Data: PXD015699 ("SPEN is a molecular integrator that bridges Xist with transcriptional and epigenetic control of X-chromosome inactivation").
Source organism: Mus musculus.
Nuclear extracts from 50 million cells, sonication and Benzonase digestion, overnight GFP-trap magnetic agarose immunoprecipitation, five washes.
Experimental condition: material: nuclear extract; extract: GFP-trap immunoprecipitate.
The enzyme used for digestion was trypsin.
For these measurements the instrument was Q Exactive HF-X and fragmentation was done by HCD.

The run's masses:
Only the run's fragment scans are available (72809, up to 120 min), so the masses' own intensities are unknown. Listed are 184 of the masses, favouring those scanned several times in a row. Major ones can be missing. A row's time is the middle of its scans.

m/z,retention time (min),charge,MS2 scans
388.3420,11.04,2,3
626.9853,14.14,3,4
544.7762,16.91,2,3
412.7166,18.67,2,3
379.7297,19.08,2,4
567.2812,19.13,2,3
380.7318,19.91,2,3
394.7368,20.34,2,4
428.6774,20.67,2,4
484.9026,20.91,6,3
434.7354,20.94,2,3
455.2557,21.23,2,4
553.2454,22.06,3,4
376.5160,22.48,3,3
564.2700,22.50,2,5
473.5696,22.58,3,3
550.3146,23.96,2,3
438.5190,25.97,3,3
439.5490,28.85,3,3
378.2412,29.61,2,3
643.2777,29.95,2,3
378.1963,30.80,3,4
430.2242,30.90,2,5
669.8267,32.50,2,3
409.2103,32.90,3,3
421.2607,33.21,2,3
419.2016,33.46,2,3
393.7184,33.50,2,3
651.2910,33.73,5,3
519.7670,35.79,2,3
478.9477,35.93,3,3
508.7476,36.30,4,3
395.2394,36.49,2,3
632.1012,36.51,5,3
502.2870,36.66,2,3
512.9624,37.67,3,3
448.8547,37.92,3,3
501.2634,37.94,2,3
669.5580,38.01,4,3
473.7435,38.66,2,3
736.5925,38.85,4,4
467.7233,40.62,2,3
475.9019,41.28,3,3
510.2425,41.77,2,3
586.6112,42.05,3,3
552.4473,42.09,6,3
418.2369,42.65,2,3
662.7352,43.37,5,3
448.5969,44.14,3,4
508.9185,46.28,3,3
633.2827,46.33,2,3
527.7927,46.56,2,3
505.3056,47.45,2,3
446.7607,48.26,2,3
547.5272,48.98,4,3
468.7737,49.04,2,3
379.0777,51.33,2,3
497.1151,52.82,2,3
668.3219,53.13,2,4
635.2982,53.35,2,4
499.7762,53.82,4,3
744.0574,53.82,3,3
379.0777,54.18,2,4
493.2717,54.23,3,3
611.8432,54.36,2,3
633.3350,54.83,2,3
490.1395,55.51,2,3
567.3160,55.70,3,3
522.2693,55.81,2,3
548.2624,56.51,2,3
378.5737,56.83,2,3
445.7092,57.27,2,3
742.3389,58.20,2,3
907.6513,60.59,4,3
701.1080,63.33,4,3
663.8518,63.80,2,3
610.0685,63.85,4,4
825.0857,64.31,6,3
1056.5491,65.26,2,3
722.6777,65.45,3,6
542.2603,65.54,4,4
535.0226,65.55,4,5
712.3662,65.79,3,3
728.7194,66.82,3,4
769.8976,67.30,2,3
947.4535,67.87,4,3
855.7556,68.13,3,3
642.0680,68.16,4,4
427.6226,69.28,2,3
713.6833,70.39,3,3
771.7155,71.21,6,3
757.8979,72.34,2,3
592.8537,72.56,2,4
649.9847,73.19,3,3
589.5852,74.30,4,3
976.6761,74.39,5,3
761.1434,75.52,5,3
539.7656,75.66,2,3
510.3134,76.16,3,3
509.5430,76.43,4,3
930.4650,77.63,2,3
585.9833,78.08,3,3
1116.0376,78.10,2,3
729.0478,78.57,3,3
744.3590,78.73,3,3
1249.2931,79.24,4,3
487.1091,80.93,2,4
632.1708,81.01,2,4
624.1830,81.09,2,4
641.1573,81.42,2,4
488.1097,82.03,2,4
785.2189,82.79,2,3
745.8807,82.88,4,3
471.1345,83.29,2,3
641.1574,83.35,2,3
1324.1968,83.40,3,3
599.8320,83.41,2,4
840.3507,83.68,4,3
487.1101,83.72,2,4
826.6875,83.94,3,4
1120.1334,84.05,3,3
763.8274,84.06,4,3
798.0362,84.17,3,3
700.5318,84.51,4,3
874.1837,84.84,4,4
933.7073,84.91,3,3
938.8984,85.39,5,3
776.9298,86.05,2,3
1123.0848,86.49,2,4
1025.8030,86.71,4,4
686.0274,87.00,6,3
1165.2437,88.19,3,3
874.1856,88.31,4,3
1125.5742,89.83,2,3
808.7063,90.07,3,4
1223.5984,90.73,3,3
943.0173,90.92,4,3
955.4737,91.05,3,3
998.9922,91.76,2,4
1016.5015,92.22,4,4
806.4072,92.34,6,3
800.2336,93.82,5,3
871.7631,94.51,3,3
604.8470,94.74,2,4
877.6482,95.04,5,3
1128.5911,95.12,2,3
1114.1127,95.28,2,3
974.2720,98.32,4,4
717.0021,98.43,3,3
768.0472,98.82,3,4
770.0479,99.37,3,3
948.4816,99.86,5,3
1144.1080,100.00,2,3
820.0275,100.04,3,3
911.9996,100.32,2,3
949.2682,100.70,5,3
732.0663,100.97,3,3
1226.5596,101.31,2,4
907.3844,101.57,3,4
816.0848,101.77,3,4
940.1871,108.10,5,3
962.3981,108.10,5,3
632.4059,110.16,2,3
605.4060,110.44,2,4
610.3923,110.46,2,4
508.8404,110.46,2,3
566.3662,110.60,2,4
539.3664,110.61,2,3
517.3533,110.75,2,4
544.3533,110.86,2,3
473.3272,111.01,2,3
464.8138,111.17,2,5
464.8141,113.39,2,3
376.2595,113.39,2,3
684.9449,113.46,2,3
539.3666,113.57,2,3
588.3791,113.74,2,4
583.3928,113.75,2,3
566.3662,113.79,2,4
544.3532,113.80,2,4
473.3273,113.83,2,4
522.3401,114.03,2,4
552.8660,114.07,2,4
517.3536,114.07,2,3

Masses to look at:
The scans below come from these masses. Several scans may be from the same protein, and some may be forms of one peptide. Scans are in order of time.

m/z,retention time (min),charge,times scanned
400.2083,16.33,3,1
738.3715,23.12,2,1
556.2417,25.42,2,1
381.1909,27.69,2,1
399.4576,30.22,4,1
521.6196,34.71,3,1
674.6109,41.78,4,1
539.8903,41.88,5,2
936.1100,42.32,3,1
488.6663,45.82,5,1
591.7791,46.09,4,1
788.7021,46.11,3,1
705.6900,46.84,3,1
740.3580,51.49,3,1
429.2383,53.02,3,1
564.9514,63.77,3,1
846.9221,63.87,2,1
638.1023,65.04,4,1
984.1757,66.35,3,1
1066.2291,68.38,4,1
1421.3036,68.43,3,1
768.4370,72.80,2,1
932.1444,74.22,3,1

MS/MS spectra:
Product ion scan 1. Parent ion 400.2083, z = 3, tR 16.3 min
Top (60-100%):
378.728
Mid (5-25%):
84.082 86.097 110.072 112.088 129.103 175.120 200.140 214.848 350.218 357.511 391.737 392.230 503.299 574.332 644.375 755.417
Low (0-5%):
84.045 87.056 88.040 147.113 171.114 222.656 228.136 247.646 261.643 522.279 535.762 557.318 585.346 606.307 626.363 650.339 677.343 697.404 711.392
Leading candidate: HRVEAGMDRK, probability 90%
Source protein: Afadin (Afdn, Q9QZQ1)
Marked peaks: 84.045 is imm E-H2O, 84.082 is imm K-NH3, 88.040 is imm D, 110.072 is imm H, 112.088 is imm R-NH3, 129.103 is y1-H2O, 147.113 is y1, 261.643 is b4++, 522.279 is b4, 606.307 is y5, 650.339 is b6, 677.343 is y6

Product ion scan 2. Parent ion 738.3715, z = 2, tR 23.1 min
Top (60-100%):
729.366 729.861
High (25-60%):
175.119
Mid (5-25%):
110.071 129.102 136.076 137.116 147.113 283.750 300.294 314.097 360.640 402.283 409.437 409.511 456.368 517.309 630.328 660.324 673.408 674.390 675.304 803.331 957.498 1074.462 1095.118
Leading candidate: SEREWDRDKVR, probability 90%
Source protein: Apoptotic chromatin condensation inducer in the nucleus (Acin1, Q9JIX8)
Marked peaks: 175.119 is y1, 402.283 is y3, 517.309 is y4, 630.328 is y9++, 673.408 is y5, 729.366 is precursor-H2O++, 729.861 is precursor-NH3++, 803.331 is b6, 957.498 is y7-NH3, 1074.462 is b8

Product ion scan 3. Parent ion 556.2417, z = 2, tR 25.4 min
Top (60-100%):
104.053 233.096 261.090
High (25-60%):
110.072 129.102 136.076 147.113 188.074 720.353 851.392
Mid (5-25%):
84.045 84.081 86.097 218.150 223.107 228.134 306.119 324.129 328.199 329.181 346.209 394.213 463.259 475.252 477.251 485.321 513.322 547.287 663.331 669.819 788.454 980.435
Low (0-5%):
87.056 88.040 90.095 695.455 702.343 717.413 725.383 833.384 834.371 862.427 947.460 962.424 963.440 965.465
Leading candidate: MEMGSTEQAK, probability 99%
Source protein: Chromosome alignment-maintaining phosphoprotein 1 (Champ1, Q8K327)
Marked peaks: 84.045 is imm E-H2O, 84.081 is imm K-NH3, 104.053 is imm M, 129.102 is y1-H2O, 147.113 is y1, 218.150 is y2, 233.096 is a2, 261.090 is b2, 328.199 is y3-H2O, 329.181 is y3-NH3, 346.209 is y3, 475.252 is y4, 663.331 is y6, 702.343 is y7-H2O, 720.353 is y7, 833.384 is y8-H2O, 834.371 is y8-NH3, 851.392 is y8, 962.424 is y9-H2O, 980.435 is y9

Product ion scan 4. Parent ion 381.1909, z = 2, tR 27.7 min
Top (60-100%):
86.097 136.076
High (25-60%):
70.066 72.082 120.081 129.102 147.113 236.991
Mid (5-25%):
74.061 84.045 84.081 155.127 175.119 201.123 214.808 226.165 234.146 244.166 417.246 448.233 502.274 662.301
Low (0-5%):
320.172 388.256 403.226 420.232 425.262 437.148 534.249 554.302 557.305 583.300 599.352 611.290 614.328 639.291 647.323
Leading candidate: not identified

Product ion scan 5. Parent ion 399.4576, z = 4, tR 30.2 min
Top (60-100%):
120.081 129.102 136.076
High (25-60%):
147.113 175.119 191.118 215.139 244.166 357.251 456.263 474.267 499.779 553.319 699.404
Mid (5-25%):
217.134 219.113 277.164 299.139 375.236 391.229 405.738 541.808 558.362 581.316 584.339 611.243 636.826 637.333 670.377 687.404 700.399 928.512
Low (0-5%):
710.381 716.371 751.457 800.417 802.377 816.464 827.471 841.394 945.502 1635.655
Leading candidate: AFSQYSTLQTHRR, probability 99%
Source protein: Predicted gene, EG630579 (Zfp808, Q6P8L0)
Marked peaks: 120.081 is imm F, 136.076 is imm Y, 175.119 is y1, 191.118 is a2, 215.139 is internal-TL, 219.113 is b2, 405.738 is y6++, 456.263 is y7++, 499.779 is y8++, 581.316 is y9++, 636.826 is y10-NH3++

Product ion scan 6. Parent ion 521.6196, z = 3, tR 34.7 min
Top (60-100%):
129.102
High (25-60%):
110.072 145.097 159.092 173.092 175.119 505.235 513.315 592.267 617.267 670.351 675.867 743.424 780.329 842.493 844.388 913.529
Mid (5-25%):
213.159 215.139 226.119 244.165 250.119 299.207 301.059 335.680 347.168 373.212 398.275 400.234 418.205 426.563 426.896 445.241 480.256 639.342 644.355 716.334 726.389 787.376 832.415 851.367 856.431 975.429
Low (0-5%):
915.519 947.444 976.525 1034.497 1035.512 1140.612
Leading candidate: TALHGVKWPQSNPK, probability 99%
Source protein: Apoptotic chromatin condensation inducer in the nucleus (Acin1, Q9JIX8)
Marked peaks: 110.072 is imm H, 129.102 is y1-H2O, 145.097 is a2, 159.092 is imm W, 173.092 is b2, 244.165 is y2, 335.680 is y6++, 426.563 is y11+++, 426.896 is y11+++ iso1, 445.241 is y4, 480.256 is b5, 639.342 is y11++, 670.351 is y6, 856.431 is y7, 1140.612 is y10
Probable co-eluting peptide: KAVVMPLQR (2+, m/z 521.32): 175.119 is y1, 299.207 is b3, 398.275 is b4, 513.315 is y4, 644.355 is y5, 743.424 is y6, 842.493 is y7, 913.529 is y8

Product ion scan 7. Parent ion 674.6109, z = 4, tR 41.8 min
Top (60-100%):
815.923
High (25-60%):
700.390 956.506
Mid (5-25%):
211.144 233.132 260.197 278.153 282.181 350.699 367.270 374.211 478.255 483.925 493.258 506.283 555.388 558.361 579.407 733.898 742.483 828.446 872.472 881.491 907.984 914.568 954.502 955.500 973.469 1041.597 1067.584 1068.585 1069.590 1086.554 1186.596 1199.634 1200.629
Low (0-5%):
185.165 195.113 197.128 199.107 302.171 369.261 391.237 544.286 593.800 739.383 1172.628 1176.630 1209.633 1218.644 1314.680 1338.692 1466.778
Leading candidate: AEEQGAPRPLHPPPPPPVQPPPHPR, probability 90%
Source protein: Apoptotic chromatin condensation inducer in the nucleus (Acin1, Q9JIX8)
Marked peaks: 302.171 is y5++, 350.699 is y6++, 493.258 is b14+++, 506.283 is y4, 593.800 is b11++, 700.390 is y6, 739.383 is b14++, 828.446 is y7, 1186.596 is b11
Probable co-eluting peptide: IRVPIKDEEEEKPVVIK (3+, m/z 674.39): 260.197 is y2, 369.261 is b3, 555.388 is y5, 1314.680 is y11, 1338.692 is b11, 1466.778 is b12

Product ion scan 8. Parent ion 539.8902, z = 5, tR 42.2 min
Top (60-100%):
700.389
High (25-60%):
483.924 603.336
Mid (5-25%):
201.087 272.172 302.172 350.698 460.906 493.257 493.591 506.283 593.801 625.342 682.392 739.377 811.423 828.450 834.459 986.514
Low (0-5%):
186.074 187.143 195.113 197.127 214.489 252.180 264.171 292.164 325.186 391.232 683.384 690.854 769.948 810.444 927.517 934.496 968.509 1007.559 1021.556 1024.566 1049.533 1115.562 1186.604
Same neutral mass as scan 7, at another charge and at about the same time. Recurring here: scan 7's b11++, b14++, b14+++, y4, y5++, y6, y6++ and y7.
Leading candidate: AEEQGAPRPLHPPPPPPVQPPPHPR, probability 99%
Source protein: Apoptotic chromatin condensation inducer in the nucleus (Acin1, Q9JIX8)
Marked peaks: 195.113 is internal-PP, 197.127 is internal-PV, 201.087 is b2, 272.172 is y2, 292.164 is internal-PPP, 302.172 is y5++, 325.186 is internal-PVQ, 350.698 is y6++, 391.232 is internal-PPPV, 460.906 is b13+++, 493.257 is b14+++, 493.591 is b14+++ iso1, 506.283 is y4, 593.801 is b11++, 603.336 is y5, 690.854 is b13++, 700.389 is y6, 739.377 is b14++, 811.423 is y7-NH3, 828.450 is y7, 927.517 is y8, 934.496 is b18++, 1024.566 is y9, 1049.533 is b10, 1186.604 is b11

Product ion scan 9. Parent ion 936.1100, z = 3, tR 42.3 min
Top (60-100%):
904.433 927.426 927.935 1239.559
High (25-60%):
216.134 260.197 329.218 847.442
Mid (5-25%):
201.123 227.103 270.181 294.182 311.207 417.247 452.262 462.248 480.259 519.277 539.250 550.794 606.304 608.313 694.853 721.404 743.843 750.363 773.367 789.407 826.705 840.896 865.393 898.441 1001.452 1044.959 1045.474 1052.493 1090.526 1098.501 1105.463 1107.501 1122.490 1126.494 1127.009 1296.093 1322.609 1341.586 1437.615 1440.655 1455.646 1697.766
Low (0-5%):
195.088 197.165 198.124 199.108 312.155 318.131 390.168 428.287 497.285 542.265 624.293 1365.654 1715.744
Leading candidate: SKLPEYSQAAEEEEDQETPSRNLR, probability 90%
Source protein: a variant or close relative of Apoptotic chromatin condensation inducer in the nucleus (Acin1, Q9JIX8)
Marked peaks: 198.124 is b2-H2O, 199.108 is b2-NH3, 216.134 is b2, 311.207 is b3-H2O, 329.218 is b3, 390.168 is internal-PEY, 550.794 is y9++, 608.313 is y10++, 826.705 is y21+++, 1001.452 is y17++, 1044.959 is y18++, 1126.494 is y19++, 1239.559 is y21++, 1296.093 is y22++

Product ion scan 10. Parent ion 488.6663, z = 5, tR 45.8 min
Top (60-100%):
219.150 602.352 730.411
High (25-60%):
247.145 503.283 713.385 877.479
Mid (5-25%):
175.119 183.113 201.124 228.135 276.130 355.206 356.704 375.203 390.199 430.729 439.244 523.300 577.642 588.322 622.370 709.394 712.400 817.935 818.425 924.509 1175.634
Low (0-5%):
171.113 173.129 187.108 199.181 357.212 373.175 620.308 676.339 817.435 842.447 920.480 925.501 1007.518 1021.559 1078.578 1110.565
Leading candidate: unidentified
Part of the spectrum fits: VFQVLNEK (2+, m/z 488.78): 247.145 is b2, 375.203 is b3, 390.199 is y3, 503.283 is y4, 602.352 is y5, 730.411 is y6, 877.479 is y7

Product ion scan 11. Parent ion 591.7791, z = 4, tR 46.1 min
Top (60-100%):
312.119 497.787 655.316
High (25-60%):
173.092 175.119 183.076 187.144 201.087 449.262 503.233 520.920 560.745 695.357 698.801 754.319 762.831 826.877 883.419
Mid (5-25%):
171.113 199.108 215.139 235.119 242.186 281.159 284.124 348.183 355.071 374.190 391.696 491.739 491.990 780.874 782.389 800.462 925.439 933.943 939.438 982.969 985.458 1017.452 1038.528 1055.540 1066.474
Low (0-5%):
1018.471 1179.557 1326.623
Leading candidate: EAEAPTLKQFEDEEGEERTR, probability 99%
Source protein: Apoptotic chromatin condensation inducer in the nucleus (Acin1, Q9JIX8)
Marked peaks: 171.113 is internal-PT-CO, 173.092 is a2, 175.119 is y1, 183.076 is b2-H2O, 187.144 is internal-TL-CO, 199.108 is internal-PT, 201.087 is b2, 215.139 is internal-TL, 242.186 is internal-LK, 281.159 is y4++, 312.119 is b3-H2O, 374.190 is y6++, 503.233 is y8++, 560.745 is y9++, 655.316 is y16+++, 698.801 is y11++, 754.319 is y12-NH3++, 762.831 is y12++, 826.877 is y13++, 883.419 is y14++, 925.439 is y15-NH3++, 933.943 is y15++

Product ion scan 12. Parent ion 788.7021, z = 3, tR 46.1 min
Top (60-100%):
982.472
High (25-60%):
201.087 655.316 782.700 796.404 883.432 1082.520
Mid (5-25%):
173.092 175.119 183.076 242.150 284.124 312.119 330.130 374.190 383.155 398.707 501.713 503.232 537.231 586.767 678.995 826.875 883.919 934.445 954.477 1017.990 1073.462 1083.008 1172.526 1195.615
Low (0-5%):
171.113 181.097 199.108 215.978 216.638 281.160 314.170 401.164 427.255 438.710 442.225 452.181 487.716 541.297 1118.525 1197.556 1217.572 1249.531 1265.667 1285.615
Same neutral mass as scan 11, in a different charge state and at about the same time. Recurring here: that scan's b2, y1, y4++, y6++, y8++, y13++ and y14++.
Leading candidate: EAEAPTLKQFEDEEGEERTR, probability 99%
Source protein: Apoptotic chromatin condensation inducer in the nucleus (Acin1, Q9JIX8)
Marked peaks: 171.113 is internal-PT-CO, 173.092 is a2, 175.119 is y1, 181.097 is internal-PT-H2O, 183.076 is b2-H2O, 199.108 is internal-PT, 201.087 is b2, 216.638 is y3++, 281.160 is y4++, 312.119 is b3-H2O, 330.130 is b3, 374.190 is y6++, 383.155 is b4-H2O, 401.164 is b4, 438.710 is y7++, 503.232 is y8++, 678.995 is y17+++, 782.700 is precursor-H2O+++, 826.875 is y13++, 883.432 is y14++, 982.472 is y16++, 1017.990 is y17++, 1082.520 is y18++, 1249.531 is y10

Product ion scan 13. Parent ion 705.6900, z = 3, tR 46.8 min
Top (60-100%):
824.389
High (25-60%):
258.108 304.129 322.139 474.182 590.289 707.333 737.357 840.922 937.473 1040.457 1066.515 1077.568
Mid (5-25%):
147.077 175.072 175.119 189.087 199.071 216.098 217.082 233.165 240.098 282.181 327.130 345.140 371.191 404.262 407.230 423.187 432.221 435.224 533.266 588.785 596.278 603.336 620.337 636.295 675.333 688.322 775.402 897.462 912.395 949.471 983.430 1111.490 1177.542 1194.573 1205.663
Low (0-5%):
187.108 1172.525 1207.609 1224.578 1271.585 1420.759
Leading candidate: SSFIMESQKPNVFSETRK, probability 99%
Source protein: Chromosome alignment-maintaining phosphoprotein 1 (Champ1, Q8K327)
Marked peaks: 147.077 is a2, 175.072 is b2, 304.129 is b3-H2O, 322.139 is b3, 327.130 is internal-ESQ-H2O, 345.140 is internal-ESQ, 404.262 is y3, 407.230 is a4, 435.224 is b4, 603.336 is y10++, 620.337 is y5, 775.402 is y13++, 840.922 is y14++, 897.462 is y15++, 1077.568 is y9, 1205.663 is y10, 1420.759 is y12

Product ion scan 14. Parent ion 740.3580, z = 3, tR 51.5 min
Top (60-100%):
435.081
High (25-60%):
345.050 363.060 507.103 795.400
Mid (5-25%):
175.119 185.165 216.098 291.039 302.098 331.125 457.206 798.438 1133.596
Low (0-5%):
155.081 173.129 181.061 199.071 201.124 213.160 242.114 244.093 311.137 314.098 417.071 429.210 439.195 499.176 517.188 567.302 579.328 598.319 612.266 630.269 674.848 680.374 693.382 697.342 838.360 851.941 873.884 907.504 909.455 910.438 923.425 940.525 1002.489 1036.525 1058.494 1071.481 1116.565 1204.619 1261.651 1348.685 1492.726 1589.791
Leading candidate: SQDADLPGSSGAPENLTFKER, probability 99%
Source protein: Afadin (Afdn, Q9QZQ1)
Marked peaks: 175.119 is y1, 199.071 is b2-NH3, 216.098 is b2, 242.114 is internal-PGS, 302.098 is internal-DAD, 314.098 is b3-NH3, 331.125 is b3, 457.206 is internal-PGSSGA, 499.176 is b5-H2O, 517.188 is b5, 567.302 is y9++, 579.328 is y4, 612.266 is b6-H2O, 630.269 is b6, 674.848 is y12++, 680.374 is y5, 795.400 is y15++, 851.941 is y16++, 907.504 is y7, 909.455 is y17++, 1002.489 is y19++, 1116.565 is y9-NH3, 1133.596 is y9, 1261.651 is y11, 1348.685 is y12, 1492.726 is y14, 1589.791 is y15

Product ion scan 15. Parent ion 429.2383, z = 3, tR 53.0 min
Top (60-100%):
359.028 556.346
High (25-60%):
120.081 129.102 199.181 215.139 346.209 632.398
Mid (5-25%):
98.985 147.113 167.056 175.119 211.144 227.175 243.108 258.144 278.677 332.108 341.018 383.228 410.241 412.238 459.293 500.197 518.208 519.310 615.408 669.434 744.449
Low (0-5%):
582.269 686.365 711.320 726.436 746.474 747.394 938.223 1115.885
Leading candidate: VSDESVLPLAQK, probability 99%
Source protein: Apoptotic chromatin condensation inducer in the nucleus (Acin1, Q9JIX8)
Marked peaks: 129.102 is y1-H2O, 147.113 is y1, 258.144 is y2-NH3, 278.677 is y5++, 332.108 is internal-SDE, 346.209 is y3, 410.241 is internal-PLAQ, 459.293 is y4, 500.197 is b5-H2O, 518.208 is b5, 556.346 is y5, 669.434 is y6

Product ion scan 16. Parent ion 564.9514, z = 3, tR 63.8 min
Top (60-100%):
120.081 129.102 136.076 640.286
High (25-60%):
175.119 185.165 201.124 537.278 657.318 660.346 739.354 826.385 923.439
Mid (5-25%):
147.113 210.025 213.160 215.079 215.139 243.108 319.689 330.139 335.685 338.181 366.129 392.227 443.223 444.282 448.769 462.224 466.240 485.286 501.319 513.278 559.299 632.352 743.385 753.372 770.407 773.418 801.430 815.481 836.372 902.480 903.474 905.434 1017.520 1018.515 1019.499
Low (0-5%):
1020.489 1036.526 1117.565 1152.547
Leading candidate: RSPGMQIPSLS(ph)QRR, probability 45%; else RSPGMQIPS(ph)LSQRR, probability 15%
Source protein: Vertnin (Vrtn, Q3SYK4), if the peptide is right
Marked peaks (first sequence): 175.119 is y1, 462.224 is y7++, 640.286 is b6-NH3, 657.318 is b6, 739.354 is y5, 753.372 is b7-NH3, 770.407 is b7, 826.385 is y6, 905.434 is y7-H2O, 923.439 is y7, 1018.515 is y8-H2O, 1019.499 is y8-NH3, 1036.526 is y8

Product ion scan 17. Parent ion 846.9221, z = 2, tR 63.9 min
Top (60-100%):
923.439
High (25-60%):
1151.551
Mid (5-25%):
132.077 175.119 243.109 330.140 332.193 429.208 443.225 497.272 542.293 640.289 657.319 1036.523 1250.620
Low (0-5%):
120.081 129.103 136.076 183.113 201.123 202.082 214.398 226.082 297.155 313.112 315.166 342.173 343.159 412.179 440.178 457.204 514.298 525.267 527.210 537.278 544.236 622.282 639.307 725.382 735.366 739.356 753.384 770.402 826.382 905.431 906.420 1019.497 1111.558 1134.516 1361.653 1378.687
Leading candidate: RSPGMQIPSLS(ph)QRR, probability 60%
Source protein: Vertnin (Vrtn, Q3SYK4), if the peptide is right
Marked peaks: 175.119 is y1, 183.113 is internal-SL-H2O, 201.123 is internal-SL, 639.307 is b6-H2O, 640.289 is b6-NH3, 657.319 is b6, 739.356 is y5, 753.384 is b7-NH3, 770.402 is b7, 826.382 is y6, 905.431 is y7-H2O, 906.420 is y7-NH3, 923.439 is y7, 1019.497 is y8-NH3, 1036.523 is y8

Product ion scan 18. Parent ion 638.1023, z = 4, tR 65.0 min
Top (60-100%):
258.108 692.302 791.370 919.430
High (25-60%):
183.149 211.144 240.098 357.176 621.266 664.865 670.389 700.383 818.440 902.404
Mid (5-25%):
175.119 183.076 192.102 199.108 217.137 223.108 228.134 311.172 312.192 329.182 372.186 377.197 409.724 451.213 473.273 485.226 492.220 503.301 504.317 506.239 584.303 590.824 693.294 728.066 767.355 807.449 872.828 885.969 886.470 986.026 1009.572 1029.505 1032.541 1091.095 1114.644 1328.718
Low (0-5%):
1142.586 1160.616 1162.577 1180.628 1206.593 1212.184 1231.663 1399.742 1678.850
Leading candidate: SAPLPLTVEELAPAKGITEEPMKK, probability 90%
Source protein: a variant or close relative of Apoptotic chromatin condensation inducer in the nucleus (Acin1, Q9JIX8)
Marked peaks: 228.134 is a3, 503.301 is y4, 664.865 is y12++, 700.383 is y13++, 885.969 is y16++, 886.470 is y16++ iso1, 986.026 is y18++, 1032.541 is y9, 1091.095 is y20++, 1231.663 is y11, 1328.718 is y12

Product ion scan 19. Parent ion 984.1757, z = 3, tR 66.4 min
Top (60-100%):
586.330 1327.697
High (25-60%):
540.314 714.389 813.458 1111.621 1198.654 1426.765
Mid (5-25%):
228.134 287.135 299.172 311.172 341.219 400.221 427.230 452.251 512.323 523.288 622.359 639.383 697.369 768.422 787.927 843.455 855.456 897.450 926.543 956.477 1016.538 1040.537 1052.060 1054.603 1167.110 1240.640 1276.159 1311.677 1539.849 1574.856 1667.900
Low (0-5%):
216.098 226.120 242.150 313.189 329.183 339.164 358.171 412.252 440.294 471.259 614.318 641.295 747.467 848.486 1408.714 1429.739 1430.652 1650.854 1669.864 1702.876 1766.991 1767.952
Leading candidate: LSQAAFETAESLQPTDVGKETPFSLKR, probability 90%
Source protein: Vertnin (Vrtn, Q3SYK4)
Marked peaks: 311.172 is b3-H2O, 329.183 is b3, 400.221 is b4, 471.259 is b5, 622.359 is y11-H2O++, 787.927 is y14++, 843.455 is y15-NH3++, 1016.538 is y18++, 1052.060 is y19++, 1167.110 is y21++, 1240.640 is y22++, 1276.159 is y23++, 1311.677 is y24++, 1574.856 is y14

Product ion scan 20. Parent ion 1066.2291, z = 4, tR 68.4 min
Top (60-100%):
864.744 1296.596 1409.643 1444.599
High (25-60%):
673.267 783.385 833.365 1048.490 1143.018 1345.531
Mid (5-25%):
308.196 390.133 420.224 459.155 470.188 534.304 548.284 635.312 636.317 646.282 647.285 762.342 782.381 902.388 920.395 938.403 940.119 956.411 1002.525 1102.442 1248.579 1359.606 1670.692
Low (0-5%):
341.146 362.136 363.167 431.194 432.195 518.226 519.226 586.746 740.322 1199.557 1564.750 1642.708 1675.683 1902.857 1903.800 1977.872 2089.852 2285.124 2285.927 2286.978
Leading candidate: (ac)-MDTSENRPENEVPEPPLPVADQVSNDERPEGGAEEEEK, probability 90%
Source protein: Apoptotic chromatin condensation inducer in the nucleus (Acin1, Q9JIX8)
Marked peaks: 308.196 is internal-PPL, 341.146 is internal-PEN, 362.136 is a3, 390.133 is b3, 459.155 is b4-H2O, 470.188 is internal-PENE, 673.267 is b11++, 762.342 is y21+++, 864.744 is y24+++, 940.119 is y26+++, 1102.442 is b9, 1143.018 is y21++, 1199.557 is y22++, 1296.596 is y24++, 1345.531 is b11, 1359.606 is y12, 1409.643 is y26++, 1444.599 is b12, 1642.708 is a14, 1670.692 is b14, 1675.683 is y15, 1902.857 is y17, 1977.872 is b17

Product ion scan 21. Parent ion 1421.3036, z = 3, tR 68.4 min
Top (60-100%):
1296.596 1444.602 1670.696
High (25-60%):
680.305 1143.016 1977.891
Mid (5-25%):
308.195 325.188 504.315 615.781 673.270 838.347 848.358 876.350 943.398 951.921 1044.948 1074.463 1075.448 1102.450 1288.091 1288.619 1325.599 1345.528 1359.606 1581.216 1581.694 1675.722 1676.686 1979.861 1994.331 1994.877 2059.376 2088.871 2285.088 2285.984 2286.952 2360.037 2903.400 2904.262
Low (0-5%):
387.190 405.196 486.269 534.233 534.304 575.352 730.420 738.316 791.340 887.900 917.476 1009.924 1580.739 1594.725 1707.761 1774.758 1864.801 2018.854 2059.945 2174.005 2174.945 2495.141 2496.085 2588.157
Same neutral mass as scan 20, at another charge and at about the same time. Shared peaks include that scan's b11, b11++, b12, b14, b17, y12, y21++ and y24++.
Leading candidate: (ac)-MDTSENRPENEVPEPPLPVADQVSNDERPEGGAEEEEK, probability 99%
Source protein: Apoptotic chromatin condensation inducer in the nucleus (Acin1, Q9JIX8)
Marked peaks: 308.195 is internal-PPL, 387.190 is y3-H2O, 405.196 is y3, 504.315 is internal-PPLPV, 534.233 is y4, 575.352 is internal-PPLPVA, 615.781 is y11++, 673.270 is b11++, 680.305 is y12++, 791.340 is y7, 838.347 is y15++, 848.358 is y8, 876.350 is b7, 887.900 is y16++, 943.398 is y17-NH3++, 951.921 is y17++, 1044.948 is y19++, 1074.463 is y10, 1102.450 is b9, 1143.016 is y21++, 1288.091 is y24-NH3++, 1296.596 is y24++, 1345.528 is b11, 1359.606 is y12, 1444.602 is b12, 1580.739 is y29++, 1594.725 is b28++, 1670.696 is b14, 1675.722 is y15, 1707.761 is b30++, 1774.758 is y16, 1864.801 is b16, 1977.891 is b17, 2088.871 is y19, 2174.005 is b19, 2360.037 is b21, 2495.141 is y23

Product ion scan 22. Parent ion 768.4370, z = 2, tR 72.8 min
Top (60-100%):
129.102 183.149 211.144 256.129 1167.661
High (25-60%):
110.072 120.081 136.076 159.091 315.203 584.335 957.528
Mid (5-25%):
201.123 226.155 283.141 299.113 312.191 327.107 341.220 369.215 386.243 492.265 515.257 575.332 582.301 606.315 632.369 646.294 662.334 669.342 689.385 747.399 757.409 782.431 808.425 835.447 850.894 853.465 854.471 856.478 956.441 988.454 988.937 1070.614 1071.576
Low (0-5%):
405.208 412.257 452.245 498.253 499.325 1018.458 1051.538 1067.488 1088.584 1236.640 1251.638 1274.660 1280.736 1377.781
Leading candidate: SAPLPLTVEELAPAK, probability 99%
Source protein: a variant or close relative of Apoptotic chromatin condensation inducer in the nucleus (Acin1, Q9JIX8)
Marked peaks: 129.102 is y1-H2O, 201.123 is y2-NH3, 256.129 is b3, 312.191 is internal-PLT, 315.203 is y3, 341.220 is a4, 369.215 is b4, 386.243 is y4, 499.325 is y5, 575.332 is y11-H2O++, 584.335 is y11++, 632.369 is y12-NH3++, 669.342 is internal-PLTVEE, 757.409 is y7, 856.478 is y8, 957.528 is y9, 1070.614 is y10, 1167.661 is y11, 1280.736 is y12

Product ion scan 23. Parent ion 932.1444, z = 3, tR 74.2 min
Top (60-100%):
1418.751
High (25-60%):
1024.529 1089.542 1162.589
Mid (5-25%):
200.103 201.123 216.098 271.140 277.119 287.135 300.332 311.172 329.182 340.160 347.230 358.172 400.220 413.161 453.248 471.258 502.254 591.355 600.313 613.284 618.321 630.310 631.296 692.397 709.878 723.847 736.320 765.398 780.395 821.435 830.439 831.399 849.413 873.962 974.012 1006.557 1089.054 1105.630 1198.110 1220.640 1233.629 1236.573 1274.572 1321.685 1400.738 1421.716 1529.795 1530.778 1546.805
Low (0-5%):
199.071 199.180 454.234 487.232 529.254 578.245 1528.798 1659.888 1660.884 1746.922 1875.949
Compared with scan 19, the neutral mass is about 156.09 Da lighter. The peaks in common include scan 19's b3, b4 and b5. Shifted by that mass, divided by the ion's charge: that scan's y14 to 1418.751 (y13 here), y14++ to 709.878 (y13++ here), y19++ to 974.012 (y18++ here), y21++ to 1089.054 (y20++ here), y22++ to 1162.589 (y21++ here).
Leading candidate: LSQAAFETAESLQPTDVGKETPFSLK, probability 99%
Source protein: Vertnin (Vrtn, Q3SYK4)
Marked peaks: 200.103 is internal-QA, 201.123 is b2, 216.098 is internal-SQ, 271.140 is internal-QAA, 277.119 is internal-FE, 287.135 is internal-SQA, 311.172 is b3-H2O, 329.182 is b3, 347.230 is y3, 358.172 is internal-SQAA, 400.220 is b4, 453.248 is b5-H2O, 454.234 is b5-NH3, 471.258 is b5, 591.355 is y5, 600.313 is b6-H2O, 618.321 is b6, 692.397 is y6, 709.878 is y13++, 765.398 is y14-NH3++, 821.435 is y7, 830.439 is y15++, 831.399 is b8-NH3, 873.962 is y16++, 974.012 is y18++, 1006.557 is y9, 1024.529 is y19++, 1089.054 is y20++, 1105.630 is y10, 1162.589 is y21++, 1198.110 is y22++, 1220.640 is y11, 1233.629 is y23++, 1321.685 is y12, 1400.738 is y13-H2O, 1418.751 is y13, 1528.798 is y14-H2O, 1529.795 is y14-NH3, 1546.805 is y14, 1659.888 is y15, 1660.884 is y15 iso1, 1746.922 is y16, 1875.949 is y17

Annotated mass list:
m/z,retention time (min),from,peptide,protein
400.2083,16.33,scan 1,HRVEAGMDRK,Afdn
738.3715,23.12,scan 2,SEREWDRDKVR,Acin1
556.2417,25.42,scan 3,MEMGSTEQAK,Champ1
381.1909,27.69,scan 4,unlabelled,-
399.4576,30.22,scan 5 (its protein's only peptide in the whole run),AFSQYSTLQTHRR,Zfp808 (rests on one peptide)
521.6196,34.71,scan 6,TALHGVKWPQSNPK,Acin1
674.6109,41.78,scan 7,AEEQGAPRPLHPPPPPPVQPPPHPR,Acin1
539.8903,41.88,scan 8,AEEQGAPRPLHPPPPPPVQPPPHPR,Acin1
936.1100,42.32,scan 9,SKLPEYSQAAEEEEDQETPSRNLR,a variant or close relative of Acin1
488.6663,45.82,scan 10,unlabelled,-
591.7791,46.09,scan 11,EAEAPTLKQFEDEEGEERTR,Acin1
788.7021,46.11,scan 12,EAEAPTLKQFEDEEGEERTR,Acin1
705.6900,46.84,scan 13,SSFIMESQKPNVFSETRK,Champ1
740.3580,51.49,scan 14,SQDADLPGSSGAPENLTFKER,Afdn
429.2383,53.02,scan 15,VSDESVLPLAQK,Acin1
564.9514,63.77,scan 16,RSPGMQIPSLS(ph)QRR (only a guess),"Vrtn, if the peptide is right"
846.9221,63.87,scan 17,RSPGMQIPSLS(ph)QRR (uncertain),"Vrtn, if the peptide is right"
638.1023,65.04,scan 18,SAPLPLTVEELAPAKGITEEPMKK,a variant or close relative of Acin1
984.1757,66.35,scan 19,LSQAAFETAESLQPTDVGKETPFSLKR,Vrtn
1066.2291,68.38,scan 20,(ac)-MDTSENRPENEVPEPPLPVADQVSNDERPEGGAEEEEK,Acin1
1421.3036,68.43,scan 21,(ac)-MDTSENRPENEVPEPPLPVADQVSNDERPEGGAEEEEK,Acin1
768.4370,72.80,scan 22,SAPLPLTVEELAPAK,a variant or close relative of Acin1
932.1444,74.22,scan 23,LSQAAFETAESLQPTDVGKETPFSLK,Vrtn

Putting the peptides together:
- Scans 1 and 14: 2 peptides of Afadin (Afdn, Q9QZQ1). These scans cover residues 1290-1299 and 1770-1790 of its 1820 residues.
- Scans 2, 6, 7, 8, 9, 11, 12, 15, 18, 20, 21 and 22: 9 peptides of Apoptotic chromatin condensation inducer in the nucleus (Acin1, Q9JIX8) or of its close relatives.
- Scans 3 and 13: 2 peptides of Chromosome alignment-maintaining phosphoprotein 1 (Champ1, Q8K327). These scans cover residues 471-488 and 661-670 of its 802 residues.
- Scans 19 and 23: 2 peptides of Vertnin (Vrtn, Q3SYK4). These scans cover residues 458-484 of its 740 residues. Scans 16 and 17 may belong here too.